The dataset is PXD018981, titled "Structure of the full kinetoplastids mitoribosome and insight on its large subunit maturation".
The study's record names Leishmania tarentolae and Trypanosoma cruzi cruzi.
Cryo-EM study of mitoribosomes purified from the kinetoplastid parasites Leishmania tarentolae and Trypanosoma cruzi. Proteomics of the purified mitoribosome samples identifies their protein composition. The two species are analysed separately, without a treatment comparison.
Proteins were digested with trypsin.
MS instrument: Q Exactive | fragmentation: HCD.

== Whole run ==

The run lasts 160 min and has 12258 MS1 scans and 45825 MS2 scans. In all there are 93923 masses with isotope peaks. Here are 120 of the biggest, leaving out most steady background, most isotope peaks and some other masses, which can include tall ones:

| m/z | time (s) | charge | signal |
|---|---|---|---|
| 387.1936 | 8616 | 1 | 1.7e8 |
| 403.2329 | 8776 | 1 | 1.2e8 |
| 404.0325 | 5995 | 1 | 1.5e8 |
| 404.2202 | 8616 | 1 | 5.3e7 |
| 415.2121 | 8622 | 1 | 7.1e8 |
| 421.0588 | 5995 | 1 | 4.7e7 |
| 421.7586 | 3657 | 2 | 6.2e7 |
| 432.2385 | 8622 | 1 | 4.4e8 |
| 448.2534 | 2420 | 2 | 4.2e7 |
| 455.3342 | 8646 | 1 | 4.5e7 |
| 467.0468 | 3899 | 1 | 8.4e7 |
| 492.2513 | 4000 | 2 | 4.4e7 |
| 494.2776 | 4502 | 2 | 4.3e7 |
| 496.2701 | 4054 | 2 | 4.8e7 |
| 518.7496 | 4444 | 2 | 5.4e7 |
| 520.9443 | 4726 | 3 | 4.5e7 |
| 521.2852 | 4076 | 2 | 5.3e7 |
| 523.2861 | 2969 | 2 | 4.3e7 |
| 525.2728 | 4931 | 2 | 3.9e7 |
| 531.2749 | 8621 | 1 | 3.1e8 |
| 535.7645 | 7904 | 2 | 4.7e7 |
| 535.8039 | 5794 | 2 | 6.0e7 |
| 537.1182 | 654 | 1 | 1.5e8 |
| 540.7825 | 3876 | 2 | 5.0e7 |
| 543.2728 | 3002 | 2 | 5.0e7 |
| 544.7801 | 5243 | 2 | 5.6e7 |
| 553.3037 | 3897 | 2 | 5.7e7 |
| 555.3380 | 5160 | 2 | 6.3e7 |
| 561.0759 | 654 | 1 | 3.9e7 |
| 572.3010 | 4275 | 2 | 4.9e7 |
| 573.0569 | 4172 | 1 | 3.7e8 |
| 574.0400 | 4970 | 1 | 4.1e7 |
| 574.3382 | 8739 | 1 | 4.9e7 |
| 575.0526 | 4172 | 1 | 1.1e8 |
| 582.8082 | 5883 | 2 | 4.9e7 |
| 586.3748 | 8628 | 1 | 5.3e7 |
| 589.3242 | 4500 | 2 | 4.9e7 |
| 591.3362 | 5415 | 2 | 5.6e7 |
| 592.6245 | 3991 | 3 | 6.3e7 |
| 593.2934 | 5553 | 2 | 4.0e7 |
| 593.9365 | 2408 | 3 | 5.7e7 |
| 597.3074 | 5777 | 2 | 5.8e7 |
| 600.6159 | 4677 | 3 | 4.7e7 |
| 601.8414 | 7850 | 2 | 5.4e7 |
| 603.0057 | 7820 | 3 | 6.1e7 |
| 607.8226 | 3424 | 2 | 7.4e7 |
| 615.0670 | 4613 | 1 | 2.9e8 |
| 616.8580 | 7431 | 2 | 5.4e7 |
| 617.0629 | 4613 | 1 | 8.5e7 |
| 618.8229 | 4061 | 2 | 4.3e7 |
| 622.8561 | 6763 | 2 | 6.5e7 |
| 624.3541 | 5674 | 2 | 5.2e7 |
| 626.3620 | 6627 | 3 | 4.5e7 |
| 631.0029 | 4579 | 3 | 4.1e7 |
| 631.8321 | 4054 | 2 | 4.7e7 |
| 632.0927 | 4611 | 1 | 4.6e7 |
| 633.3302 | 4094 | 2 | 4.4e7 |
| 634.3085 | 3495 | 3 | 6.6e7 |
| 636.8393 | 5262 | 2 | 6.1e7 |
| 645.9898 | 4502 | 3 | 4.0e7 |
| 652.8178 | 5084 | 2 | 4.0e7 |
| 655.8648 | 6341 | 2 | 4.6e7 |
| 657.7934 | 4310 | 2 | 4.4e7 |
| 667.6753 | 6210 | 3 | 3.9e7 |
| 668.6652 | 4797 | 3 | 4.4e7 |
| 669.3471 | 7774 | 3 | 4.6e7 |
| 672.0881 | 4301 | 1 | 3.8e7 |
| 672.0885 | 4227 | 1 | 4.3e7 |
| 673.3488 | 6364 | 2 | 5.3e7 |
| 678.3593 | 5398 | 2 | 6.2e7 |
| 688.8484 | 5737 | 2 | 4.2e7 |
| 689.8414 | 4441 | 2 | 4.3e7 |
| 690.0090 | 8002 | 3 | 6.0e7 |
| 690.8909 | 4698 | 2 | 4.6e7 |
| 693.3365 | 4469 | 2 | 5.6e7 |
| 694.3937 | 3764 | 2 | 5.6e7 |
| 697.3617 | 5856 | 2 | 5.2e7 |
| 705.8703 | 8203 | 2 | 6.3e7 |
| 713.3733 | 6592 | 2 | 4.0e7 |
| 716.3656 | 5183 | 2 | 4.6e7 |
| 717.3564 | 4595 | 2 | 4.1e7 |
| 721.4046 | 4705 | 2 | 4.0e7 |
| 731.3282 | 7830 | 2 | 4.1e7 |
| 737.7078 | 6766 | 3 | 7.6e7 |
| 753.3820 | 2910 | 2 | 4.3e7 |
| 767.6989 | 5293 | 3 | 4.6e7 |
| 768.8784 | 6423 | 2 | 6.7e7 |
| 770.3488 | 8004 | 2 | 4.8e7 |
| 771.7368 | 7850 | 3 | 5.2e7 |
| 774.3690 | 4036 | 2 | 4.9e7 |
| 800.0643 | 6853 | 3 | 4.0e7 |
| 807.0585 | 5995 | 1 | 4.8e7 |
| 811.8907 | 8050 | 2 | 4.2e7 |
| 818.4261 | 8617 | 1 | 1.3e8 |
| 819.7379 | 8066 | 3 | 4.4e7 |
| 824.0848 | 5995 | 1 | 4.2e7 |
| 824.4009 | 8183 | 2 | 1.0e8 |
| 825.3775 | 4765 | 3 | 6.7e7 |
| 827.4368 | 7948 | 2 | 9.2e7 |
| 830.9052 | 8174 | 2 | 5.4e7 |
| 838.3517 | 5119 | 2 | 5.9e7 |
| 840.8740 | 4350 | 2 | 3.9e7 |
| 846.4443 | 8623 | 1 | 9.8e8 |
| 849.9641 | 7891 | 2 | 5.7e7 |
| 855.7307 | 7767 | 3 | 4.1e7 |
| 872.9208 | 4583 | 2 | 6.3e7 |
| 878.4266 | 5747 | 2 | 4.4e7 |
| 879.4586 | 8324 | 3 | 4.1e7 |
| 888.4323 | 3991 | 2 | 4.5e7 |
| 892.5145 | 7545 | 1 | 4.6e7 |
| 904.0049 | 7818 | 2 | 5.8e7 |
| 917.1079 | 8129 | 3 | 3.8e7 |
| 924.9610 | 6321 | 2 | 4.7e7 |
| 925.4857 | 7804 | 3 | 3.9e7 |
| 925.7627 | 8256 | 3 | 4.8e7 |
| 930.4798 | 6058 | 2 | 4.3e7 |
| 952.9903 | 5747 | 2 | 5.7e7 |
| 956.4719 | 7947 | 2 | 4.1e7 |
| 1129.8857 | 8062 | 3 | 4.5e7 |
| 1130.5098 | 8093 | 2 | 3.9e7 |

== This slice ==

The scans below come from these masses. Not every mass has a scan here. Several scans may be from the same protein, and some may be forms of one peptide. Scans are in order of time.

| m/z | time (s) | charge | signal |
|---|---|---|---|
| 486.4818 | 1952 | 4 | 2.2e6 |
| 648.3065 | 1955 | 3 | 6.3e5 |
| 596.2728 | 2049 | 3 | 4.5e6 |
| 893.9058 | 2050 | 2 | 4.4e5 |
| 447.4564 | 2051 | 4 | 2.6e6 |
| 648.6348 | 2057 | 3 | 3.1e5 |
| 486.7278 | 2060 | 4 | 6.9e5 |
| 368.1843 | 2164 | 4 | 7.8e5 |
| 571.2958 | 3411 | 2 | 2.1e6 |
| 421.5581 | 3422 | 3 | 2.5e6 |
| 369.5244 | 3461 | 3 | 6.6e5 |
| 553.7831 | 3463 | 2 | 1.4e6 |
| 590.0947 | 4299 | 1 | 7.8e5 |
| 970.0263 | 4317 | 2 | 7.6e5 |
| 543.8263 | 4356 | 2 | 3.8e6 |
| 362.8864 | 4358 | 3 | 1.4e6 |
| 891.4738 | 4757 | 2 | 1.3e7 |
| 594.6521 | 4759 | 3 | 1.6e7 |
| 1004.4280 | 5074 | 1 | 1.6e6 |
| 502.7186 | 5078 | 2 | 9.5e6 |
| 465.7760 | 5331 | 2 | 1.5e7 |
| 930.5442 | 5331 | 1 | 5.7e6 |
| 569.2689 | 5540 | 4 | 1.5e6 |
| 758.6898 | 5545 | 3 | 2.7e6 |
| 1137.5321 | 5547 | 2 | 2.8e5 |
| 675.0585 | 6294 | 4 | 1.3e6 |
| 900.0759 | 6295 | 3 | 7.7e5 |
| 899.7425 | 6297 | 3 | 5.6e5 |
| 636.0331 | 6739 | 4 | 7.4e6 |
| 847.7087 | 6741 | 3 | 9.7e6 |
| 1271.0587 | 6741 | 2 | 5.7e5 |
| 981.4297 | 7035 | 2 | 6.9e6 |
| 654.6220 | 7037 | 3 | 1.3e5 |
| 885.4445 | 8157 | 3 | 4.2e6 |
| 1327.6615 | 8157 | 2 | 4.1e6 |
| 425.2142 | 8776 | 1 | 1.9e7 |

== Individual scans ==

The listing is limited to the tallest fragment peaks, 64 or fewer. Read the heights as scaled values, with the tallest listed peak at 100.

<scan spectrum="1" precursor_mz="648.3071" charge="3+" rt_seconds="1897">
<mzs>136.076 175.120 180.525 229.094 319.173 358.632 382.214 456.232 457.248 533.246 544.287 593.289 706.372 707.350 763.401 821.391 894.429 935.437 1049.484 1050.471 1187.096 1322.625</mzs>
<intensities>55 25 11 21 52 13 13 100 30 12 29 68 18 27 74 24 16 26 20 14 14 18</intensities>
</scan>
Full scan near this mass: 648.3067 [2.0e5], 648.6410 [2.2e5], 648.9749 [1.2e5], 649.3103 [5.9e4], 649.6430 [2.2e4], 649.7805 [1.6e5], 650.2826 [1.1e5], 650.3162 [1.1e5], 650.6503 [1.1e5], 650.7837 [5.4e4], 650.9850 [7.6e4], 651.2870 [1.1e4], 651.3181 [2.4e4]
Likeliest peptide: RATQSYNNNMGLHHSGR
Match probability: 99%
Identified fragments:
  175.120 y1
  319.173 y3
  456.232 y4
  593.289 y5
  706.372 y6
  763.401 y7
  894.429 y8
  457.248 b4
  544.287 b5
  707.350 b6
  821.391 b7
  935.437 b8
  1049.484 b9
  229.094 int. NN
  136.076 imm Y

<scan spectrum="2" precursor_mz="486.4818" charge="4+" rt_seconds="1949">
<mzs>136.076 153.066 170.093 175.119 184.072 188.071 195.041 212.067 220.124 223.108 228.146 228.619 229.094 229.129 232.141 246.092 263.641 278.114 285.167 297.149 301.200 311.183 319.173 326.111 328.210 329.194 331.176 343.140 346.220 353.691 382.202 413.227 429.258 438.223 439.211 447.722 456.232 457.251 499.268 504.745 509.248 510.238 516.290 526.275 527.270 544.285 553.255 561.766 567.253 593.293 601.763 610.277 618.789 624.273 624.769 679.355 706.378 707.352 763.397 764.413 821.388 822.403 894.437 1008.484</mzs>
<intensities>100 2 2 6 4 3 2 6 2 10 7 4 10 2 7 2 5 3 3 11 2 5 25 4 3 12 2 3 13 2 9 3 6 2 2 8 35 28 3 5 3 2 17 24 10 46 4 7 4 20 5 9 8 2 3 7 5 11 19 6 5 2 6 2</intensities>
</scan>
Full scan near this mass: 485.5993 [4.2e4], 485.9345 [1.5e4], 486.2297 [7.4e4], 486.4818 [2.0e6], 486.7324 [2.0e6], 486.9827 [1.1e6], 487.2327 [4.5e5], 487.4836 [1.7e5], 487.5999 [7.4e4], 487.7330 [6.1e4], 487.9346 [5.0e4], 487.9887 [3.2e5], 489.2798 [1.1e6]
The same neutral mass as scan 1, in a different charge state. Recurring here: that scan's b7, y1, y3, y4, y5, y6, y7 and y8.
Likeliest peptide: RATQSYNNNMGLHHSGR
Match probability: 99%
Identified fragments:
  175.119 y1
  232.141 y2
  319.173 y3
  456.232 y4
  228.619 y4++
  593.293 y5
  297.149 y5++
  706.378 y6
  353.691 y6++
  763.397 y7
  382.202 y7++
  894.437 y8
  447.722 y8++
  1008.484 y9
  504.745 y9++
  561.766 y10++
  618.789 y11++
  228.146 b2
  329.194 b3
  457.251 b4
  229.129 b4++
  544.285 b5
  707.352 b6
  821.388 b7
  438.223 y4-H2O
  553.255 y10-NH3++
  311.183 b3-H2O
  220.124 b4-H2O++
  526.275 b5-H2O
  263.641 b5-H2O++
  301.200 a3
  429.258 a4
  516.290 a5
  679.355 a6
  229.094 int. NN
  246.092 int. NM
  278.114 int. YN
  439.211 int. MGLH
  136.076 imm Y

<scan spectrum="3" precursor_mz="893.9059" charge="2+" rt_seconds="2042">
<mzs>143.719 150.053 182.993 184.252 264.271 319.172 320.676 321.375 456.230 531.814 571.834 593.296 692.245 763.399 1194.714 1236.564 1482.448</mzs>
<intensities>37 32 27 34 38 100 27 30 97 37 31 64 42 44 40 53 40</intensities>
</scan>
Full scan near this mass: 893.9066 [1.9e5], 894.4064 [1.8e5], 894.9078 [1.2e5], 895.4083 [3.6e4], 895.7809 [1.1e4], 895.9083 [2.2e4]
Compared with scan 2, the neutral mass is about 156.10 Da lighter. Shared peaks include that scan's y3, y4, y5 and y7.
Likeliest peptide: ATQSYNNNMGLHHSGR
Match probability: 90%
Identified fragments:
  319.172 y3
  456.230 y4
  593.296 y5
  763.399 y7
  1236.564 y11

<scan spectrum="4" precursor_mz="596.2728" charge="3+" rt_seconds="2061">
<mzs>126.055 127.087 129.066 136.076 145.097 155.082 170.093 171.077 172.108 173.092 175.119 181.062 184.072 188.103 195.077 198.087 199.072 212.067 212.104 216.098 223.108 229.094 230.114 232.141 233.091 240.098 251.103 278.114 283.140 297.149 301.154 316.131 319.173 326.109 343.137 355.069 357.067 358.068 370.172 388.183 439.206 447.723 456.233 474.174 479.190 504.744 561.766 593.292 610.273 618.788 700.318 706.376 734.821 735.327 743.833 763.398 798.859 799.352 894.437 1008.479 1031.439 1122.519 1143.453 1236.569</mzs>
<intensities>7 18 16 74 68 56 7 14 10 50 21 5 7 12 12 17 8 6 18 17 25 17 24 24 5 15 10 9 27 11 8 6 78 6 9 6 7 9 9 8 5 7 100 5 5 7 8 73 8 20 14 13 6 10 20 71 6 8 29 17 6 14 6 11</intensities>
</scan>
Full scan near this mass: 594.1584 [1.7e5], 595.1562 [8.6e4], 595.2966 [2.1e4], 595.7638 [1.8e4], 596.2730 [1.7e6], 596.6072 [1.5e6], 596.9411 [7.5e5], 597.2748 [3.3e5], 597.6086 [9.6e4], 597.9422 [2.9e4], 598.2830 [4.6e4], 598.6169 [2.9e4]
The same neutral mass as scan 3, at another charge and at about the same time. Shared peaks include that scan's y3, y4, y5, y7 and y11.
Likeliest peptide: ATQSYNNNMGLHHSGR
Match probability: 99%
Identified fragments:
  175.119 y1
  232.141 y2
  319.173 y3
  456.233 y4
  593.292 y5
  297.149 y5++
  706.376 y6
  763.398 y7
  894.437 y8
  447.723 y8++
  1008.479 y9
  504.744 y9++
  1122.519 y10
  561.766 y10++
  1236.569 y11
  618.788 y11++
  700.318 y12++
  743.833 y13++
  173.092 b2
  301.154 b3
  388.183 b4
  734.821 b13++
  439.206 y4-NH3
  610.273 y11-NH3++
  735.327 y13-NH3++
  798.859 y14-H2O++
  799.352 y14-NH3++
  155.082 b2-H2O
  283.140 b3-H2O
  370.172 b4-H2O
  145.097 a2
  188.103 int. QS-CO
  198.087 int. QS-H2O
  212.104 int. TQ-H2O
  216.098 int. QS
  223.108 int. SY-CO
  229.094 int. NN
  230.114 int. TQ
  233.091 int. SY-H2O
  251.103 int. SY
  278.114 int. YN
  343.137 int. NNN
  474.174 int. NNNM
  479.190 int. SYNN
  136.076 imm Y

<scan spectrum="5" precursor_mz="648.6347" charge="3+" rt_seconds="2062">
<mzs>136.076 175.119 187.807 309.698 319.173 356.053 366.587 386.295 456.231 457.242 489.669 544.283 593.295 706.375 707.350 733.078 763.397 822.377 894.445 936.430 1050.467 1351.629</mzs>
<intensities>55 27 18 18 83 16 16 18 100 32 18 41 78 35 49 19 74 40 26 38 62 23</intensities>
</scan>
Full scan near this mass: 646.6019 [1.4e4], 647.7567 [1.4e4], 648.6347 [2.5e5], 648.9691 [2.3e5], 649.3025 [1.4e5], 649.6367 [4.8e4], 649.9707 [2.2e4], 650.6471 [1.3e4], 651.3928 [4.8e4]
Relative to scan 1, this peptide measures about 0.98 Da heavier. Recurring here: scan 1's b6, y1, y3, y4, y5, y6, y7 and y8. Moved by the same mass: that scan's b7 to 822.377, b8 to 936.430, b9 to 1050.467.
Likeliest peptide: RATQSYN(deam)NNMGLHHSGR
Match probability: 90%
Other possibilities: RATQSYNN(deam)NMGLHHSGR - 5%
Identified fragments for the first candidate:
  175.119 y1
  319.173 y3
  456.231 y4
  593.295 y5
  706.375 y6
  763.397 y7
  894.445 y8
  544.283 b5
  707.350 b6
  822.377 b7
  936.430 b8
  1050.467 b9
  1351.629 b12
  136.076 imm Y

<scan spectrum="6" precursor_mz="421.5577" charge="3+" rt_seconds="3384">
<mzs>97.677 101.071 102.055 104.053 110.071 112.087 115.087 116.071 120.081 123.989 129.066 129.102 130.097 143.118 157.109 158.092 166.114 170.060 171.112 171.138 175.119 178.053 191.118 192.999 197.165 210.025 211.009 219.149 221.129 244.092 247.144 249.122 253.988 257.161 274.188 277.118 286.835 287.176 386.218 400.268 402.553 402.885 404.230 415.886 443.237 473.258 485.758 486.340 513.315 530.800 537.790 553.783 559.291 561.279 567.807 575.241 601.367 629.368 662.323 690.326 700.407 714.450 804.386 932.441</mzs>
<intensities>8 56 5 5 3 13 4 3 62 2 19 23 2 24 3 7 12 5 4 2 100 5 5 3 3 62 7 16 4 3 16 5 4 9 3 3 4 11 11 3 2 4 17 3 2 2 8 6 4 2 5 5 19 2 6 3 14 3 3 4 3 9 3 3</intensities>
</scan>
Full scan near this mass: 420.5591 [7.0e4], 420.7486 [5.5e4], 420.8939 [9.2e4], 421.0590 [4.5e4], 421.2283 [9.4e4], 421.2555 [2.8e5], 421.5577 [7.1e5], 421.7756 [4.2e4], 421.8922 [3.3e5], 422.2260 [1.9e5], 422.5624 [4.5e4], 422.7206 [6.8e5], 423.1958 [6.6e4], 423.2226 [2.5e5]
Likeliest peptide: GAFERELERR
Match probability: 99%
Identified fragments:
  175.119 y1
  166.114 y2++
  287.176 y4++
  567.807 y8++
  402.553 y9+++
  129.066 b2
  561.279 b5
  690.326 b6
  932.441 b8
  157.109 y1-H2O
  158.092 y1-NH3
  443.237 y3-NH3
  485.758 y7-NH3++
  559.291 y8-NH3++
  101.071 a2
  662.323 a6
  415.886 p-NH3+++
  249.122 int. FE-CO
  277.118 int. FE
  102.055 imm E
  112.087 imm R-NH3
  120.081 imm F

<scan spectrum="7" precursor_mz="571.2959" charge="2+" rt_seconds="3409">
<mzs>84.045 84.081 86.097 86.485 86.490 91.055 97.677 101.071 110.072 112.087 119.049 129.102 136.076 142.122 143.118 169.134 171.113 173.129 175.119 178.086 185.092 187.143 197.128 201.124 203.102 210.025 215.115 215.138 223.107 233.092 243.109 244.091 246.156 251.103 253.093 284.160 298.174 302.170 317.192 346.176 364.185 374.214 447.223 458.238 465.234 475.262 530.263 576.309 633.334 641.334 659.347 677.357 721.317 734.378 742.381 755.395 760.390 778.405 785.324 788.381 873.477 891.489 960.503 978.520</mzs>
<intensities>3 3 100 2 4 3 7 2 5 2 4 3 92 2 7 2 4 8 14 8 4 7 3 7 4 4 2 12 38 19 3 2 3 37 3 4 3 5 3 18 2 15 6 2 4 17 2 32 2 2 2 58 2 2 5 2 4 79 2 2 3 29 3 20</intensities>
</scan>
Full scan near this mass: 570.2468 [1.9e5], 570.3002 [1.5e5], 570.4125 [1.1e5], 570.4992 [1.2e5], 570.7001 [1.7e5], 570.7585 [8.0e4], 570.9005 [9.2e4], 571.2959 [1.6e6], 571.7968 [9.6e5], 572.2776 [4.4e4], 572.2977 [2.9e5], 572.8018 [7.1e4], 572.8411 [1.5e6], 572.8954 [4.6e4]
Likeliest peptide: YSLTTTTGAAR
Match probability: 99%
Identified fragments:
  175.119 y1
  246.156 y2
  317.192 y3
  374.214 y4
  475.262 y5
  576.309 y6
  677.357 y7
  778.405 y8
  891.489 y9
  978.520 y10
  251.103 b2
  364.185 b3
  465.234 b4
  458.238 y5-NH3
  659.347 y7-H2O
  760.390 y8-H2O
  873.477 y9-H2O
  960.503 y10-H2O
  233.092 b2-H2O
  346.176 b3-H2O
  447.223 b4-H2O
  223.107 a2
  173.129 int. SL-CO
  185.092 int. TT-H2O
  187.143 int. LT-CO
  197.128 int. LT-H2O
  201.124 int. SL
  203.102 int. TT
  215.138 int. LT
  284.160 int. SLT-H2O
  302.170 int. SLT
  86.097 imm L/I
  112.087 imm R-NH3
  136.076 imm Y

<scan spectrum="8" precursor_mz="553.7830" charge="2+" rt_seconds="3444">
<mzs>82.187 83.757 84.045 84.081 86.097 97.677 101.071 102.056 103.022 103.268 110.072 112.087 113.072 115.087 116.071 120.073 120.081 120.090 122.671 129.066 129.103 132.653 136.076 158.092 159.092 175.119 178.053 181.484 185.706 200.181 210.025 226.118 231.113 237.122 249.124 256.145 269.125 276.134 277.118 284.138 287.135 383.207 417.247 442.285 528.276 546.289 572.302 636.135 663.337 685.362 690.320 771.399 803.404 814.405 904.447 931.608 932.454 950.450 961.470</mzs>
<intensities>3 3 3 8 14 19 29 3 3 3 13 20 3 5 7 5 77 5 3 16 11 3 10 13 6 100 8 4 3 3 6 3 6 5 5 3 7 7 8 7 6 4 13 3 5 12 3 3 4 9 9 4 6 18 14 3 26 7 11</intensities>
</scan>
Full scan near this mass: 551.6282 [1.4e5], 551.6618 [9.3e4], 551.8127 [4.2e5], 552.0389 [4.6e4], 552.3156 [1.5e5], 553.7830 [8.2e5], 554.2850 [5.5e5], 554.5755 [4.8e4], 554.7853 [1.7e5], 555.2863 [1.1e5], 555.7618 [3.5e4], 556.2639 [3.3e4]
Compared with scan 6, the neutral mass is about 156.10 Da lighter. The peaks in common include scan 6's b2, b6, b8 and y1.
Likeliest peptide: GAFERELER
Match probability: 99%
Identified fragments:
  175.119 y1
  417.247 y3
  546.289 y4
  129.066 b2
  276.134 b3
  690.320 b6
  803.404 b7
  932.454 b8
  158.092 y1-NH3
  287.135 y2-NH3
  528.276 y4-H2O
  685.362 y5-NH3
  814.405 y6-NH3
  961.470 y7-NH3
  101.071 a2
  904.447 a8
  249.124 int. FE-CO
  277.118 int. FE
  84.045 imm E-H2O
  86.097 imm L/I
  102.056 imm E
  112.087 imm R-NH3
  120.081 imm F

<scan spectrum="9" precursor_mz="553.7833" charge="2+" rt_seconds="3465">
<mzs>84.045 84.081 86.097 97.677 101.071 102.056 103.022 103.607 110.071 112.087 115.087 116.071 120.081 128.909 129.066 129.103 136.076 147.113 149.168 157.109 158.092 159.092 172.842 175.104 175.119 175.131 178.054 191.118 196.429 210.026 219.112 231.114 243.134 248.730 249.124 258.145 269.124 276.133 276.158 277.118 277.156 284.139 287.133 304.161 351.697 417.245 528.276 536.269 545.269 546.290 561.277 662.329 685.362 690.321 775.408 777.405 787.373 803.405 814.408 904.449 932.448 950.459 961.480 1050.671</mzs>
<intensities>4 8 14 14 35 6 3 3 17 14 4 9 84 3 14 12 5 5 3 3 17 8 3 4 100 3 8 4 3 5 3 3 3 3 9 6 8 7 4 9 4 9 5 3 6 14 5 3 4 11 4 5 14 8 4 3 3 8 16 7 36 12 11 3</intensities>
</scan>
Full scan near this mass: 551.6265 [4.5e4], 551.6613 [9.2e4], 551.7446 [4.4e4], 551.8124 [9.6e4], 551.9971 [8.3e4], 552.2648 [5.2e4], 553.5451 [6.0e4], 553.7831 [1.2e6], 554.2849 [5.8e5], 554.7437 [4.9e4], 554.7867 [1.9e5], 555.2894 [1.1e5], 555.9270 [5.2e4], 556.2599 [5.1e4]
Same precursor as scan 8 and at about the same time. Shared peaks include that scan's b2, b3, b6, b7, b8, y1, y3 and y4.
Likeliest peptide: GAFERELER
Match probability: 99%
Identified fragments:
  175.119 y1
  304.161 y2
  417.245 y3
  546.290 y4
  351.697 y5++
  129.066 b2
  276.133 b3
  561.277 b5
  690.321 b6
  803.405 b7
  932.448 b8
  157.109 y1-H2O
  158.092 y1-NH3
  287.133 y2-NH3
  528.276 y4-H2O
  685.362 y5-NH3
  814.408 y6-NH3
  961.480 y7-NH3
  101.071 a2
  662.329 a6
  775.408 a7
  904.449 a8
  545.269 p-NH3++
  191.118 int. AF-CO
  219.112 int. AF
  243.134 int. EL
  249.124 int. FE-CO
  277.118 int. FE
  84.045 imm E-H2O
  86.097 imm L/I
  102.056 imm E
  112.087 imm R-NH3
  120.081 imm F

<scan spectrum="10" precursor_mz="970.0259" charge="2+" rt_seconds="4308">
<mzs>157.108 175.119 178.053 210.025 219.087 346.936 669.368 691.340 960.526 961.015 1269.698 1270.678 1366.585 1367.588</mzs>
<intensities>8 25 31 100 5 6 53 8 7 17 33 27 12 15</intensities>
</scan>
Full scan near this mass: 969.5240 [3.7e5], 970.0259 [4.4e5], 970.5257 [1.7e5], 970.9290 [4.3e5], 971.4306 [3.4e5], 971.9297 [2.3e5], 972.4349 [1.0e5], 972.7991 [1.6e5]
Likeliest peptide: RGIQVDKYSLTTTTGAAR with an M+1 precursor
Match probability: 60%
Identified fragments:
  175.119 y1
  1269.698 y12
  669.368 b6
  960.526 b8
  157.108 y1-H2O
  961.015 p-NH3++

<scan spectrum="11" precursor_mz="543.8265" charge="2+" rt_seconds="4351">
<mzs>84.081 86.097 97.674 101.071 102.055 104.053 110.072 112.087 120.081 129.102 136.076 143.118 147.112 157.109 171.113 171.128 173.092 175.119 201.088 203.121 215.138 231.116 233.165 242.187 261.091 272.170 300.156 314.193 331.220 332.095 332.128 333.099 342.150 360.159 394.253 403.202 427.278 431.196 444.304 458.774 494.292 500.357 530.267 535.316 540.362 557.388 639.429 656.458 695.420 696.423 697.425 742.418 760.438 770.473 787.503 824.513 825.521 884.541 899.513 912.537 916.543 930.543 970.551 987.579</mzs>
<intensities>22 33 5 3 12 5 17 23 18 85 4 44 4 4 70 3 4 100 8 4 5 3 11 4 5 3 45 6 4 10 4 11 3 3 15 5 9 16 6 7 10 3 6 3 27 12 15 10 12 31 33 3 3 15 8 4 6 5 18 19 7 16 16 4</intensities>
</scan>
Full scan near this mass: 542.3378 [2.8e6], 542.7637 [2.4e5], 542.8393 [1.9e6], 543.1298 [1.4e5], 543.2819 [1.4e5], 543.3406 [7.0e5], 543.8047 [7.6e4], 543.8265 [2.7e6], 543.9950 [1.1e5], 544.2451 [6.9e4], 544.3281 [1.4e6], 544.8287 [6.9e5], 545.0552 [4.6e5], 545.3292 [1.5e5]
Likeliest peptide: VAEMVLLRR
Match probability: 99%
Identified fragments:
  175.119 y1
  331.220 y2
  444.304 y3
  557.388 y4
  656.458 y5
  787.503 y6
  394.253 y6++
  916.543 y7
  458.774 y7++
  987.579 y8
  494.292 y8++
  171.113 b2
  300.156 b3
  431.196 b4
  530.267 b5
  912.537 b8
  157.109 y1-H2O
  314.193 y2-NH3
  427.278 y3-NH3
  540.362 y4-NH3
  639.429 y5-NH3
  770.473 y6-NH3
  899.513 y7-NH3
  970.551 y8-NH3
  143.118 a2
  403.202 a4
  884.541 a8
  535.316 p-NH3++
  173.092 int. AE-CO
  201.088 int. AE
  203.121 int. MV-CO
  231.116 int. MV
  261.091 int. EM
  332.128 int. AEM
  342.150 int. EMV-H2O
  360.159 int. EMV
  86.097 imm L/I
  102.055 imm E
  104.053 imm M
  112.087 imm R-NH3

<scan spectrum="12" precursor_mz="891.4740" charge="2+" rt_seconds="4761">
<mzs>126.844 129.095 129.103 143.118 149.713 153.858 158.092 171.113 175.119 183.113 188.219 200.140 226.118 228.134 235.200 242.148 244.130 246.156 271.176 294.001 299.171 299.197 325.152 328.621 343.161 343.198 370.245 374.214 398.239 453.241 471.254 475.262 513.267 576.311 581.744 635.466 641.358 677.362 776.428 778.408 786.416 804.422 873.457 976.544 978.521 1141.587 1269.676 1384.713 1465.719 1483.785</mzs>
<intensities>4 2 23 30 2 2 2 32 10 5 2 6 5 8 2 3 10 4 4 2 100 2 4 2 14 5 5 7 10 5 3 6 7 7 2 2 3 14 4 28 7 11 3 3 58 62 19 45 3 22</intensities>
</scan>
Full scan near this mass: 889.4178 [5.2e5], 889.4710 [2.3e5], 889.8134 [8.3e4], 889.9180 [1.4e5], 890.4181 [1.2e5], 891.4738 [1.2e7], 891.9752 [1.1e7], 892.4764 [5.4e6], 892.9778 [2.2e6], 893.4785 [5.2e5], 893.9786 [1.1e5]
Against scan 7, the neutral mass is about 640.36 Da heavier. Shared peaks include scan 7's y1, y2, y4, y5, y6, y7, y8 and y10.
Likeliest peptide: GIQVDKYSLTTTTGAAR
Match probability: 99%
Identified fragments:
  175.119 y1
  246.156 y2
  374.214 y4
  475.262 y5
  576.311 y6
  677.362 y7
  778.408 y8
  978.521 y10
  1141.587 y11
  1269.676 y12
  1384.713 y13
  1483.785 y14
  171.113 b2
  299.171 b3
  398.239 b4
  513.267 b5
  641.358 b6
  804.422 b7
  158.092 y1-NH3
  786.416 b7-H2O
  873.457 b8-H2O
  143.118 a2
  271.176 a3
  370.245 a4
  776.428 a7
  200.140 int. QV-CO
  228.134 int. QV
  242.148 int. IQ
  244.130 int. DK
  343.161 int. QVD
  343.198 int. VDK
  471.254 int. QVDK

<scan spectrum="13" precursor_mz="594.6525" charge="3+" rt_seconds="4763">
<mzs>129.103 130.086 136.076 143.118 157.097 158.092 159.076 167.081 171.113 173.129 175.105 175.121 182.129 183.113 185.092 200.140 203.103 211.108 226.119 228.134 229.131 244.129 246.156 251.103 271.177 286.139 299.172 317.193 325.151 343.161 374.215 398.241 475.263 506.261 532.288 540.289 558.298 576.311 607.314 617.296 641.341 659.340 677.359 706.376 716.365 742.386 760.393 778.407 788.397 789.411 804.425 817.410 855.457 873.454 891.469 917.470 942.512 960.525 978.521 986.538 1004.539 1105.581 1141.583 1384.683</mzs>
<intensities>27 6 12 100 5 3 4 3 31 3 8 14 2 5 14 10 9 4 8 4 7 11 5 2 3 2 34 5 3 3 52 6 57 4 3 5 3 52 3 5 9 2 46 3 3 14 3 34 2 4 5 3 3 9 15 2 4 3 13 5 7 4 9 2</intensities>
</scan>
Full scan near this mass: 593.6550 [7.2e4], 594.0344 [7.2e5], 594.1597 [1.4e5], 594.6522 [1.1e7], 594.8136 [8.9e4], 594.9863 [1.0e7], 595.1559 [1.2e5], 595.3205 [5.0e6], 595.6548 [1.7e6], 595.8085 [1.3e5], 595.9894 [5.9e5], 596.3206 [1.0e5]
The same neutral mass as scan 12, at another charge and at about the same time. Recurring here: scan 12's y2, y4, y5, y6, y7, y8, y10 and y11.
Likeliest peptide: GIQVDKYSLTTTTGAAR
Match probability: 99%
Identified fragments:
  175.121 y1
  246.156 y2
  317.193 y3
  374.215 y4
  475.263 y5
  576.311 y6
  677.359 y7
  778.407 y8
  978.521 y10
  1141.583 y11
  742.386 y14++
  171.113 b2
  299.172 b3
  398.241 b4
  804.425 b7
  1004.539 b9
  1105.581 b10
  158.092 y1-NH3
  229.131 y2-NH3
  558.298 y6-H2O
  760.393 y8-H2O
  873.454 b8-H2O
  986.538 b9-H2O
  143.118 a2
  271.177 a3
  891.469 p++
  159.076 int. TG
  185.092 int. TT-H2O
  200.140 int. QV-CO
  203.103 int. TT
  228.134 int. QV
  244.129 int. DK
  251.103 int. YS
  343.161 int. QVD
  506.261 int. VDKY
  136.076 imm Y

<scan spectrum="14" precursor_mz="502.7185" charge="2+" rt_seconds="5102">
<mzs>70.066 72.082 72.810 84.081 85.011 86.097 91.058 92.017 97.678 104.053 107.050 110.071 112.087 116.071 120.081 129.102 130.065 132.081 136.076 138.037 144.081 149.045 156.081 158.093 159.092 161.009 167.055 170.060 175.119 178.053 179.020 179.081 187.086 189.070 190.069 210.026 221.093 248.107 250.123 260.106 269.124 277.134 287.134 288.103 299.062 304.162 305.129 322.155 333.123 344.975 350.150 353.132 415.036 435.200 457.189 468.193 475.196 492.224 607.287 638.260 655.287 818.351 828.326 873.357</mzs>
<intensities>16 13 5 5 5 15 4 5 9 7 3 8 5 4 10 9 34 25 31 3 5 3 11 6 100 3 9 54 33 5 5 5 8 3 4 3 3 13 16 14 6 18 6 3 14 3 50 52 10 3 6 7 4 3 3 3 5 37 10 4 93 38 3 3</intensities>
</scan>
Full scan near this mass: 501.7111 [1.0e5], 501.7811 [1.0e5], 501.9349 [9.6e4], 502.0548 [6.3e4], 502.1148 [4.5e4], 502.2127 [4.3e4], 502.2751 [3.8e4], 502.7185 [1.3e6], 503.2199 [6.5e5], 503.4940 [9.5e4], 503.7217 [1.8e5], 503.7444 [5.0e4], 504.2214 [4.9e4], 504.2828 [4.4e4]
Likeliest peptide: WYYGMER
Match probability: 99%
Identified fragments:
  175.119 y1
  304.162 y2
  435.200 y3
  492.224 y4
  655.287 y5
  818.351 y6
  350.150 b2
  158.093 y1-NH3
  287.134 y2-NH3
  475.196 y4-NH3
  638.260 y5-NH3
  322.155 a2
  189.070 int. GM
  221.093 int. YG
  104.053 imm M
  112.087 imm R-NH3
  136.076 imm Y
  159.092 imm W

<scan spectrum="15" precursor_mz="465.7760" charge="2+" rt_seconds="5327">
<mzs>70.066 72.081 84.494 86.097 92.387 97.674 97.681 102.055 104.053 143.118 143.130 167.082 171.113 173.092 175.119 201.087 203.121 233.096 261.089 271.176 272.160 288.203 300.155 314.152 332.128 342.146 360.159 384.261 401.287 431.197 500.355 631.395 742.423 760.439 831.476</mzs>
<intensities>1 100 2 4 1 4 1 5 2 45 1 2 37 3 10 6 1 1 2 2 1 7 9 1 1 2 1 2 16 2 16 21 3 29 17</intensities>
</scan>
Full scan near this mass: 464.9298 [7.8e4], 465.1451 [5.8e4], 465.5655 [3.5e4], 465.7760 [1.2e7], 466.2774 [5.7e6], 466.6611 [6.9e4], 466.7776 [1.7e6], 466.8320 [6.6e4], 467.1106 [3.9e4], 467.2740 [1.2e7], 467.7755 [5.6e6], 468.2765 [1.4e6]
Against scan 11, this peptide measures about 156.10 Da lighter. The peaks in common include scan 11's b2, b3, b4 and y1. Moved by the same mass: scan 11's y3 to 288.203 (y2 here), y4 to 401.287 (y3 here), y5 to 500.355 (y4 here), y6 to 631.395 (y5 here), y7 to 760.439 (y6 here).
Likeliest peptide: VAEMVLLR
Match probability: 99%
Identified fragments:
  175.119 y1
  288.203 y2
  401.287 y3
  500.355 y4
  631.395 y5
  760.439 y6
  831.476 y7
  171.113 b2
  300.155 b3
  431.197 b4
  271.176 y2-NH3
  384.261 y3-NH3
  742.423 y6-H2O
  143.118 a2
  272.160 a3
  173.092 int. AE-CO
  201.087 int. AE
  233.096 int. EM-CO
  261.089 int. EM
  332.128 int. AEM
  342.146 int. EMV-H2O
  360.159 int. EMV
  72.081 imm V
  86.097 imm L/I
  102.055 imm E
  104.053 imm M

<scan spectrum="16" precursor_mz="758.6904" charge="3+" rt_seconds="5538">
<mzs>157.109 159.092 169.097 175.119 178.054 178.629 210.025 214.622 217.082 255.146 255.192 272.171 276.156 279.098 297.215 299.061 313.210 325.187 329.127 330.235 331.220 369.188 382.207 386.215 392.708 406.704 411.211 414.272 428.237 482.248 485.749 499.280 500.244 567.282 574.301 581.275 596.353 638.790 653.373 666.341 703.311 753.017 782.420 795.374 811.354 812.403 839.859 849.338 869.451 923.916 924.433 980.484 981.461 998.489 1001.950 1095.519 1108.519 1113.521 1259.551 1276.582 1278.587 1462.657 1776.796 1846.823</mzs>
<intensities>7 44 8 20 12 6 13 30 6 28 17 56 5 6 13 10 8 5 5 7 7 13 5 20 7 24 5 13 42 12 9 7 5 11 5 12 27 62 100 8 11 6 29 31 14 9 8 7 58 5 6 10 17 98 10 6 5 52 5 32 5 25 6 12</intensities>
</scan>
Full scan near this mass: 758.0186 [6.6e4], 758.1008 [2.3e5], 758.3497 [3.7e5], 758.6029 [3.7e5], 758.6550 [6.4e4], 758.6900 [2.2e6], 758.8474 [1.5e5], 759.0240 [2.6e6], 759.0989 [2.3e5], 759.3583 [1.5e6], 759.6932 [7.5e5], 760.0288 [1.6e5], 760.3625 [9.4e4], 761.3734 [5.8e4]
Likeliest peptide: RRDAPSEWYDESEGPLNPR
Match probability: 99%
Identified fragments:
  175.119 y1
  272.171 y2
  386.215 y3
  596.353 y5
  653.373 y6
  782.420 y7
  869.451 y8
  1113.521 y10
  1462.657 y12
  1846.823 y16
  923.916 y16++
  313.210 b2
  157.109 b2++
  428.237 b3
  214.622 b3++
  499.280 b4
  812.403 b7
  406.704 b7++
  998.489 b8
  581.275 b9++
  1276.582 b10
  638.790 b10++
  703.311 b11++
  811.354 b13++
  839.859 b14++
  1001.950 b17++
  255.146 y2-NH3
  369.188 y3-NH3
  1095.519 y10-H2O
  411.211 b3-NH3
  482.248 b4-NH3
  795.374 b7-NH3
  981.461 b8-NH3
  1259.551 b10-NH3
  753.017 p-NH3+++
  169.097 int. AP
  217.082 int. SE
  279.098 int. YD
  325.187 int. PLN
  382.207 int. GPLN
  159.092 imm W

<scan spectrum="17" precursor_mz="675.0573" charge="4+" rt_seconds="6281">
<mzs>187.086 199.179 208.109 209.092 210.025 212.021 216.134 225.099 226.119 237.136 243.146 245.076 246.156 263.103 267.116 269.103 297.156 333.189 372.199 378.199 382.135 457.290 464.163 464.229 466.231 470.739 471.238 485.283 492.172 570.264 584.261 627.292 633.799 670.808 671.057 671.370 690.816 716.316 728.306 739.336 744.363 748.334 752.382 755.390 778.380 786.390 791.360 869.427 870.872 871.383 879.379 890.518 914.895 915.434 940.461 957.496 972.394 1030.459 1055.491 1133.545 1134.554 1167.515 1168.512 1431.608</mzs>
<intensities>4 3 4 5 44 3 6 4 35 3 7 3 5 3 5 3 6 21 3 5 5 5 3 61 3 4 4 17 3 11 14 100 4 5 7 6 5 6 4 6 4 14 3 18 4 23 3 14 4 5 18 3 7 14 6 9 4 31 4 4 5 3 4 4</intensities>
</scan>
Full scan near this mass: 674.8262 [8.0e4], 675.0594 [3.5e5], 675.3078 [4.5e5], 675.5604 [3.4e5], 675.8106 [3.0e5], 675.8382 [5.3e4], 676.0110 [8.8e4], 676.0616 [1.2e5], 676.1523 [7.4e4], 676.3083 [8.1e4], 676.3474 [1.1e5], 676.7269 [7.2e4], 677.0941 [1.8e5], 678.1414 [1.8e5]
Likeliest peptide: RGTGLWDEDHVNDFDANKYMSAR
Match probability: 99%
Identified fragments:
  246.156 y2
  333.189 y3
  464.229 y4
  627.292 y5
  755.390 y6
  378.199 y6++
  869.427 y7
  940.461 y8
  470.739 y8++
  1055.491 y9
  716.316 y12++
  372.199 b4
  485.283 b5
  243.146 b5++
  671.370 b6
  786.390 b7
  915.434 b8
  1030.459 b9
  1167.515 b10
  584.261 b10++
  633.799 b11++
  690.816 b12++
  748.334 b13++
  879.379 b15++
  914.895 b16++
  739.336 b13-H2O++
  870.872 b15-NH3++
  457.290 a5
  670.808 p-NH3++++
  237.136 int. HV
  245.076 int. DE
  263.103 int. DF
  382.135 int. EDH
  492.172 int. NDFD
  671.057 p-NH3++++ M+1
  1168.512 b10 M+1

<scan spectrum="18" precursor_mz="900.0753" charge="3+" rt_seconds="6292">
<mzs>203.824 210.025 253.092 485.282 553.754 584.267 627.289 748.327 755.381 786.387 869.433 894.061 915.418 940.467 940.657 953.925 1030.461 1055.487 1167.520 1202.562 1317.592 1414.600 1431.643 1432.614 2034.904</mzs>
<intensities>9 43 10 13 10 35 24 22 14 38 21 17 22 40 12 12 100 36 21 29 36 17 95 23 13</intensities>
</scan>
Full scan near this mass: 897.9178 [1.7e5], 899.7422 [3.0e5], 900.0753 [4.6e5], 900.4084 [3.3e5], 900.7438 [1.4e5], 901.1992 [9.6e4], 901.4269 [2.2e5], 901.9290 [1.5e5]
Likeliest peptide: RGTGLWDEDHVNDFDANKYMSAR with an M+1 precursor
Match probability: 98%
Identified fragments:
  627.289 y5
  755.381 y6
  869.433 y7
  940.467 y8
  1055.487 y9
  1202.562 y10
  1317.592 y11
  1431.643 y12
  485.282 b5
  786.387 b7
  915.418 b8
  1030.461 b9
  1167.520 b10
  584.267 b10++
  748.327 b13++
  1414.600 y12-NH3
  894.061 p-NH3+++
  253.092 int. DH

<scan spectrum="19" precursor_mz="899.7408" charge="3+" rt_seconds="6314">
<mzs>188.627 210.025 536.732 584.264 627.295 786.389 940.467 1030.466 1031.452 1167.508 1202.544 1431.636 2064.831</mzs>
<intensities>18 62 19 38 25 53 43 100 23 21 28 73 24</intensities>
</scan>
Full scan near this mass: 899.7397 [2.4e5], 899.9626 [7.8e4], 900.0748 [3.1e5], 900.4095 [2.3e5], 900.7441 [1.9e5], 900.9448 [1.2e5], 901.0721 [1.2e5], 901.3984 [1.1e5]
The same neutral mass as scan 17, at another charge. The peaks in common include scan 17's b7, b9, b10, b10++, y5 and y8.
Likeliest peptide: RGTGLWDEDHVNDFDANKYMSAR
Match probability: 90%
Identified fragments:
  627.295 y5
  940.467 y8
  1431.636 y12
  786.389 b7
  1030.466 b9
  1167.508 b10
  584.264 b10++

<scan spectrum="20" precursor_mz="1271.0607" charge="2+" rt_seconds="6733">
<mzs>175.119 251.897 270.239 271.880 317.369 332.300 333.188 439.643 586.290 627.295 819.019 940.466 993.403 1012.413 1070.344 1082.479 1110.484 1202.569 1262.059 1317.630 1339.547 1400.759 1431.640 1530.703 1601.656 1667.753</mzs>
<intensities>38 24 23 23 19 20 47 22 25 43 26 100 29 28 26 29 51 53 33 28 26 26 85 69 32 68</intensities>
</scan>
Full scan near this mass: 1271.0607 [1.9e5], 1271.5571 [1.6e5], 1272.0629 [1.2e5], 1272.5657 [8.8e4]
Against scan 17, this peptide measures about 156.09 Da lighter. Recurring here: scan 17's y3, y5 and y8.
Likeliest peptide: GTGLWDEDHVNDFDANKYMSAR
Match probability: 90%
Identified fragments:
  175.119 y1
  333.188 y3
  627.295 y5
  940.466 y8
  1202.569 y10
  1431.640 y12
  1530.703 y13
  1667.753 y14
  1110.484 b10
  1339.547 b12
  1601.656 b14
  993.403 b9-H2O
  1262.059 p-H2O++

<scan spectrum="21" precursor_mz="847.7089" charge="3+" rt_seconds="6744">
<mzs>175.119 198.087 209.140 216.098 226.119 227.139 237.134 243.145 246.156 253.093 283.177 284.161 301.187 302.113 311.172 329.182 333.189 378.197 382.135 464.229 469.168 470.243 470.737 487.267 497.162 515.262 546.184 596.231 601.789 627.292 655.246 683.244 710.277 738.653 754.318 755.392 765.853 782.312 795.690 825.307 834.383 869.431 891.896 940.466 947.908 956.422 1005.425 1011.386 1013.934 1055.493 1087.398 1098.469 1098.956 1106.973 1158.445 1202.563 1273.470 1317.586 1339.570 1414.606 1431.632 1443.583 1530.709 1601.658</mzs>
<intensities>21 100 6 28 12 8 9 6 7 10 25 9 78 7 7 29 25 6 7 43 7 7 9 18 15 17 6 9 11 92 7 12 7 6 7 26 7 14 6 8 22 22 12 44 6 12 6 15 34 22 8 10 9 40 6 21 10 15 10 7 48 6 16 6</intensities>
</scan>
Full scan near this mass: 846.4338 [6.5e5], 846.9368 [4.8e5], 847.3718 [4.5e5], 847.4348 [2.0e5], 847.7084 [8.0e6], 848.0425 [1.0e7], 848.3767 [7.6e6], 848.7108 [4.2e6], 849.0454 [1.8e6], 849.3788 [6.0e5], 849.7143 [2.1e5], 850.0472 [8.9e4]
Same neutral mass as scan 20, in a different charge state and at about the same time. Shared peaks include scan 20's b14, y1, y3, y5, y8, y10, y12 and y13.
Likeliest peptide: GTGLWDEDHVNDFDANKYMSAR
Match probability: 99%
Identified fragments:
  175.119 y1
  246.156 y2
  333.189 y3
  464.229 y4
  627.292 y5
  755.392 y6
  378.197 y6++
  869.431 y7
  940.466 y8
  470.737 y8++
  1055.493 y9
  1202.563 y10
  601.789 y10++
  1317.586 y11
  1431.632 y12
  1530.709 y13
  765.853 y13++
  834.383 y14++
  891.896 y15++
  956.422 y16++
  1013.934 y17++
  1106.973 y18++
  216.098 b3
  329.182 b4
  515.262 b5
  1339.570 b12
  1601.658 b14
  1414.606 y12-NH3
  947.908 y16-NH3++
  1005.425 y17-NH3++
  1098.469 y18-NH3++
  198.087 b3-H2O
  311.172 b4-H2O
  301.187 a4
  487.267 a5
  209.140 int. HV-CO
  237.134 int. HV
  243.145 int. NK
  253.093 int. DH
  302.113 int. WD
  382.135 int. EDH
  497.162 int. DEDH
  546.184 int. WDED

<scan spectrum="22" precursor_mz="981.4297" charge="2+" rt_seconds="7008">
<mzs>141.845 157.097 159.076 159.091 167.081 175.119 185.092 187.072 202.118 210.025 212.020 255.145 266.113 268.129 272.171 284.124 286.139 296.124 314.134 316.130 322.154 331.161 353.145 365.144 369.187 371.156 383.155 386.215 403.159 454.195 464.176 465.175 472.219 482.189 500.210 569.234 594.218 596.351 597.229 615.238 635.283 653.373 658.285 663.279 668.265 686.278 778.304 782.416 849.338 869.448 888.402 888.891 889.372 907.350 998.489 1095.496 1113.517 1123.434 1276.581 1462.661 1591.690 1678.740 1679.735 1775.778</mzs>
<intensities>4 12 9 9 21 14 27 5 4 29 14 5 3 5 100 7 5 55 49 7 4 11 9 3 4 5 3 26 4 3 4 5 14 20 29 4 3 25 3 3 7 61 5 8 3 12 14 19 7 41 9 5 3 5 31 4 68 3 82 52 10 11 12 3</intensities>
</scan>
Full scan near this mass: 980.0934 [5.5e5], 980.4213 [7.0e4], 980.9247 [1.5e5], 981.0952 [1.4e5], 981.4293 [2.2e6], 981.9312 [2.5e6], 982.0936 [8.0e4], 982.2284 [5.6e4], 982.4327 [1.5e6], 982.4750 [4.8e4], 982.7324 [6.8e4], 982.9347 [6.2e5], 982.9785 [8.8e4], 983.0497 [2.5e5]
Compared with scan 16, the neutral mass is about 312.20 Da lighter. The peaks in common include scan 16's y2, y3, y5, y6, y7, y8, y10 and y12. Moved by the same mass: scan 16's b4 to 187.072 (b2 here), b8 to 686.278 (b6 here).
Likeliest peptide: DAPSEWYDESEGPLNPR
Match probability: 99%
Identified fragments:
  175.119 y1
  272.171 y2
  386.215 y3
  596.351 y5
  653.373 y6
  782.416 y7
  869.448 y8
  998.489 y9
  1113.517 y10
  1276.581 y11
  1462.661 y12
  1591.690 y13
  1678.740 y14
  1775.778 y15
  888.402 y15++
  187.072 b2
  284.124 b3
  371.156 b4
  686.278 b6
  849.338 b7
  255.145 y2-NH3
  369.187 y3-NH3
  266.113 b3-H2O
  353.145 b4-H2O
  482.189 b5-H2O
  668.265 b6-H2O
  159.076 a2
  658.285 a6
  157.097 int. PS-CO
  167.081 int. PS-H2O
  185.092 int. PS
  296.124 int. PSE-H2O
  314.134 int. PSE
  316.130 int. EW
  403.159 int. SEW
  465.175 int. WYD
  594.218 int. EWYD
  663.279 int. PSEWY
  778.304 int. PSEWYD
  159.091 imm W
  1679.735 y14 M+1

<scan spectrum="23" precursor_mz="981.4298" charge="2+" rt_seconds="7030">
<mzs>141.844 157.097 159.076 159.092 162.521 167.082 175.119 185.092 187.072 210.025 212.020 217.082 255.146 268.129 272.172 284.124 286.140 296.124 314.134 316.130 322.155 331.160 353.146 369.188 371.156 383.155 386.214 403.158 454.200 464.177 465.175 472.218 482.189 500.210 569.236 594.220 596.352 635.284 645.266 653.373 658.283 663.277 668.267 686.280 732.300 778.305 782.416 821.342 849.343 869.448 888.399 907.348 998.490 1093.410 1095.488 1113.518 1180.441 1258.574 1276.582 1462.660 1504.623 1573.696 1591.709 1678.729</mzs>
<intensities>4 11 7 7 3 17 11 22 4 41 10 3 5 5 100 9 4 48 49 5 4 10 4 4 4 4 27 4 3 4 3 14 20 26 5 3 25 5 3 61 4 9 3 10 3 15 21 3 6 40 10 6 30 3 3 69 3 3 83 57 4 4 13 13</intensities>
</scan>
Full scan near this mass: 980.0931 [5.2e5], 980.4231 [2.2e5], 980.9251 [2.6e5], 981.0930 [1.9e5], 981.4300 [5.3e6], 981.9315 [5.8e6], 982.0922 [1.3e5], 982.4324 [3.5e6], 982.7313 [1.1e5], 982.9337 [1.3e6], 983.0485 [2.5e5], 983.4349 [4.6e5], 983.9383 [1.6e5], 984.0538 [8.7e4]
Same precursor as scan 22 and at about the same time. Shared peaks include that scan's y8, y9, y10, y11, y12, y13, y14 and y15++.
Likeliest peptide: DAPSEWYDESEGPLNPR
Match probability: 99%
Identified fragments:
  175.119 y1
  272.172 y2
  386.214 y3
  596.352 y5
  653.373 y6
  782.416 y7
  869.448 y8
  998.490 y9
  1113.518 y10
  1276.582 y11
  1462.660 y12
  1591.709 y13
  1678.729 y14
  888.399 y15++
  187.072 b2
  284.124 b3
  371.156 b4
  686.280 b6
  849.343 b7
  1093.410 b9
  1180.441 b10
  255.146 y2-NH3
  369.188 y3-NH3
  1258.574 y11-H2O
  1573.696 y13-H2O
  353.146 b4-H2O
  482.189 b5-H2O
  668.267 b6-H2O
  159.076 a2
  658.283 a6
  821.342 a7
  157.097 int. PS-CO
  167.082 int. PS-H2O
  185.092 int. PS
  217.082 int. SE
  296.124 int. PSE-H2O
  314.134 int. PSE
  316.130 int. EW
  403.158 int. SEW
  465.175 int. WYD
  594.220 int. EWYD
  663.277 int. PSEWY
  778.305 int. PSEWYD
  159.092 imm W

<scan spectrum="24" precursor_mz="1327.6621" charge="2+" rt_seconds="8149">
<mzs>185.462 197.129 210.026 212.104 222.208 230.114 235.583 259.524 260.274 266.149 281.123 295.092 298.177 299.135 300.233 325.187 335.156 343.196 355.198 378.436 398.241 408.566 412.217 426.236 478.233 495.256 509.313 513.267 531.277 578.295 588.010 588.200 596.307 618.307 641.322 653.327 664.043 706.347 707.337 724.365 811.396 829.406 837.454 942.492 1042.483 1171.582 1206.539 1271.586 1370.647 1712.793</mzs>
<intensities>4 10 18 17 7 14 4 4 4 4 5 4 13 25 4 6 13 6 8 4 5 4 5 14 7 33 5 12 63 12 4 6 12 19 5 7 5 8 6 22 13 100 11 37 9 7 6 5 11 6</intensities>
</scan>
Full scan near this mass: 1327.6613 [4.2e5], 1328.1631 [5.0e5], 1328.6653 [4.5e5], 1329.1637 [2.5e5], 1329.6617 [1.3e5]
Likeliest peptide: FLASMQSNYTQVITQLPNSPVTGAS
Match probability: 90%
Identified fragments:
  335.156 y4
  531.277 y6
  618.307 y7
  829.406 y9
  942.492 y10
  1171.582 y12
  1042.483 b9
  1271.586 b11
  1370.647 b12
  513.267 y6-H2O
  811.396 y9-H2O
  197.129 int. PV
  212.104 int. PN
  230.114 int. TQ
  281.123 int. PNS-H2O
  298.177 int. PVT
  299.135 int. PNS
  325.187 int. LPN
  343.196 int. ITQ
  355.198 int. PVTG
  412.217 int. LPNS
  426.236 int. PVTGA
  495.256 int. PNSPV
  596.307 int. PNSPVT

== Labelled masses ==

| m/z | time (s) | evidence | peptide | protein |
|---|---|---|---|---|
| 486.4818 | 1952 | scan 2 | RATQSYNNNMGLHHSGR | Uncharacterized protein (A0A640KPW1) |
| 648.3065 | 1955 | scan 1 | RATQSYNNNMGLHHSGR | Uncharacterized protein (A0A640KPW1) |
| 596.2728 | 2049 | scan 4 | ATQSYNNNMGLHHSGR | Uncharacterized protein (A0A640KPW1) |
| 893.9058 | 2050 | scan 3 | ATQSYNNNMGLHHSGR | Uncharacterized protein (A0A640KPW1) |
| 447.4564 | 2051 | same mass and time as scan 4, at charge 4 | ATQSYNNNMGLHHSGR | Uncharacterized protein (A0A640KPW1) |
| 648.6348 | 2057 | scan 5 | RATQSYN(deam)NNMGLHHSGR (site uncertain) | Uncharacterized protein (A0A640KPW1) |
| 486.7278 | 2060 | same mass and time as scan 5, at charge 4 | RATQSYN(deam)NNMGLHHSGR (site uncertain) | Uncharacterized protein (A0A640KPW1) |
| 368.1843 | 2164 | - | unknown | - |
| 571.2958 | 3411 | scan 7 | YSLTTTTGAAR | Uncharacterized protein (A0A640KPW1) |
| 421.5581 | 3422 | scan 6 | GAFERELERR | Uncharacterized protein (A0A640KPW1) |
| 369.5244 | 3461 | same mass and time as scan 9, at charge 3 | GAFERELER | Uncharacterized protein (A0A640KPW1) |
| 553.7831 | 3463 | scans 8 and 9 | GAFERELER | Uncharacterized protein (A0A640KPW1) |
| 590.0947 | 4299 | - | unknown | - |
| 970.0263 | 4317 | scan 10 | RGIQVDKYSLTTTTGAAR with an M+1 precursor (uncertain) | Uncharacterized protein (A0A640KPW1), if the peptide is right |
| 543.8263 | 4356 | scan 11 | VAEMVLLRR | Uncharacterized protein (A0A640KPW1) |
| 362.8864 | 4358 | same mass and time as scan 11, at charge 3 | VAEMVLLRR | Uncharacterized protein (A0A640KPW1) |
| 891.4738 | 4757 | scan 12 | GIQVDKYSLTTTTGAAR | Uncharacterized protein (A0A640KPW1) |
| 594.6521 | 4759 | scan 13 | GIQVDKYSLTTTTGAAR | Uncharacterized protein (A0A640KPW1) |
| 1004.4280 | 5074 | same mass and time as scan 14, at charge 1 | WYYGMER | Uncharacterized protein (A0A640KPW1) |
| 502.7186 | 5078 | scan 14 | WYYGMER | Uncharacterized protein (A0A640KPW1) |
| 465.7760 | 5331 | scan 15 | VAEMVLLR | Uncharacterized protein (A0A640KPW1) |
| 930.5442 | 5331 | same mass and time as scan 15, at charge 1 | VAEMVLLR | Uncharacterized protein (A0A640KPW1) |
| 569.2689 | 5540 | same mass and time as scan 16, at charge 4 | RRDAPSEWYDESEGPLNPR | Uncharacterized protein (A0A640KPW1) |
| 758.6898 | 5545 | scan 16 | RRDAPSEWYDESEGPLNPR | Uncharacterized protein (A0A640KPW1) |
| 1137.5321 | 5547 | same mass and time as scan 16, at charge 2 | RRDAPSEWYDESEGPLNPR | Uncharacterized protein (A0A640KPW1) |
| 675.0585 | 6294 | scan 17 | RGTGLWDEDHVNDFDANKYMSAR | Uncharacterized protein (A0A640KPW1) |
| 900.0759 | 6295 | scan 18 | RGTGLWDEDHVNDFDANKYMSAR with an M+1 precursor | Uncharacterized protein (A0A640KPW1) |
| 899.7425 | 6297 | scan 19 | RGTGLWDEDHVNDFDANKYMSAR | Uncharacterized protein (A0A640KPW1) |
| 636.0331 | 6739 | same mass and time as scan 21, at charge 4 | GTGLWDEDHVNDFDANKYMSAR | Uncharacterized protein (A0A640KPW1) |
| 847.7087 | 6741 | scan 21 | GTGLWDEDHVNDFDANKYMSAR | Uncharacterized protein (A0A640KPW1) |
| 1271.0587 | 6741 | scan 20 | GTGLWDEDHVNDFDANKYMSAR | Uncharacterized protein (A0A640KPW1) |
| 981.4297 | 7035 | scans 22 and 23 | DAPSEWYDESEGPLNPR | Uncharacterized protein (A0A640KPW1) |
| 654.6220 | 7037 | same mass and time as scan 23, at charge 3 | DAPSEWYDESEGPLNPR | Uncharacterized protein (A0A640KPW1) |
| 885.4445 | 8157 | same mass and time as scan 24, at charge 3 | FLASMQSNYTQVITQLPNSPVTGAS | Uncharacterized protein (A0A640KPW1) |
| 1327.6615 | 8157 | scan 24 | FLASMQSNYTQVITQLPNSPVTGAS | Uncharacterized protein (A0A640KPW1) |
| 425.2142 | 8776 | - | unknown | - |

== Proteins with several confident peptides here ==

- Scans 1, 2, 3, 4, 5, 6, 7, 8, 9, 11, 12, 13, 14, 15, 16, 17, 18, 19, 20, 21, 22, 23 and 24: 14 peptides of Uncharacterized protein (LtaPh_3301000, A0A640KPW1). These scans cover residues 22-44, 49-55, 66-118 and 137-180 of its 180 residues. Scan 10 may belong here too.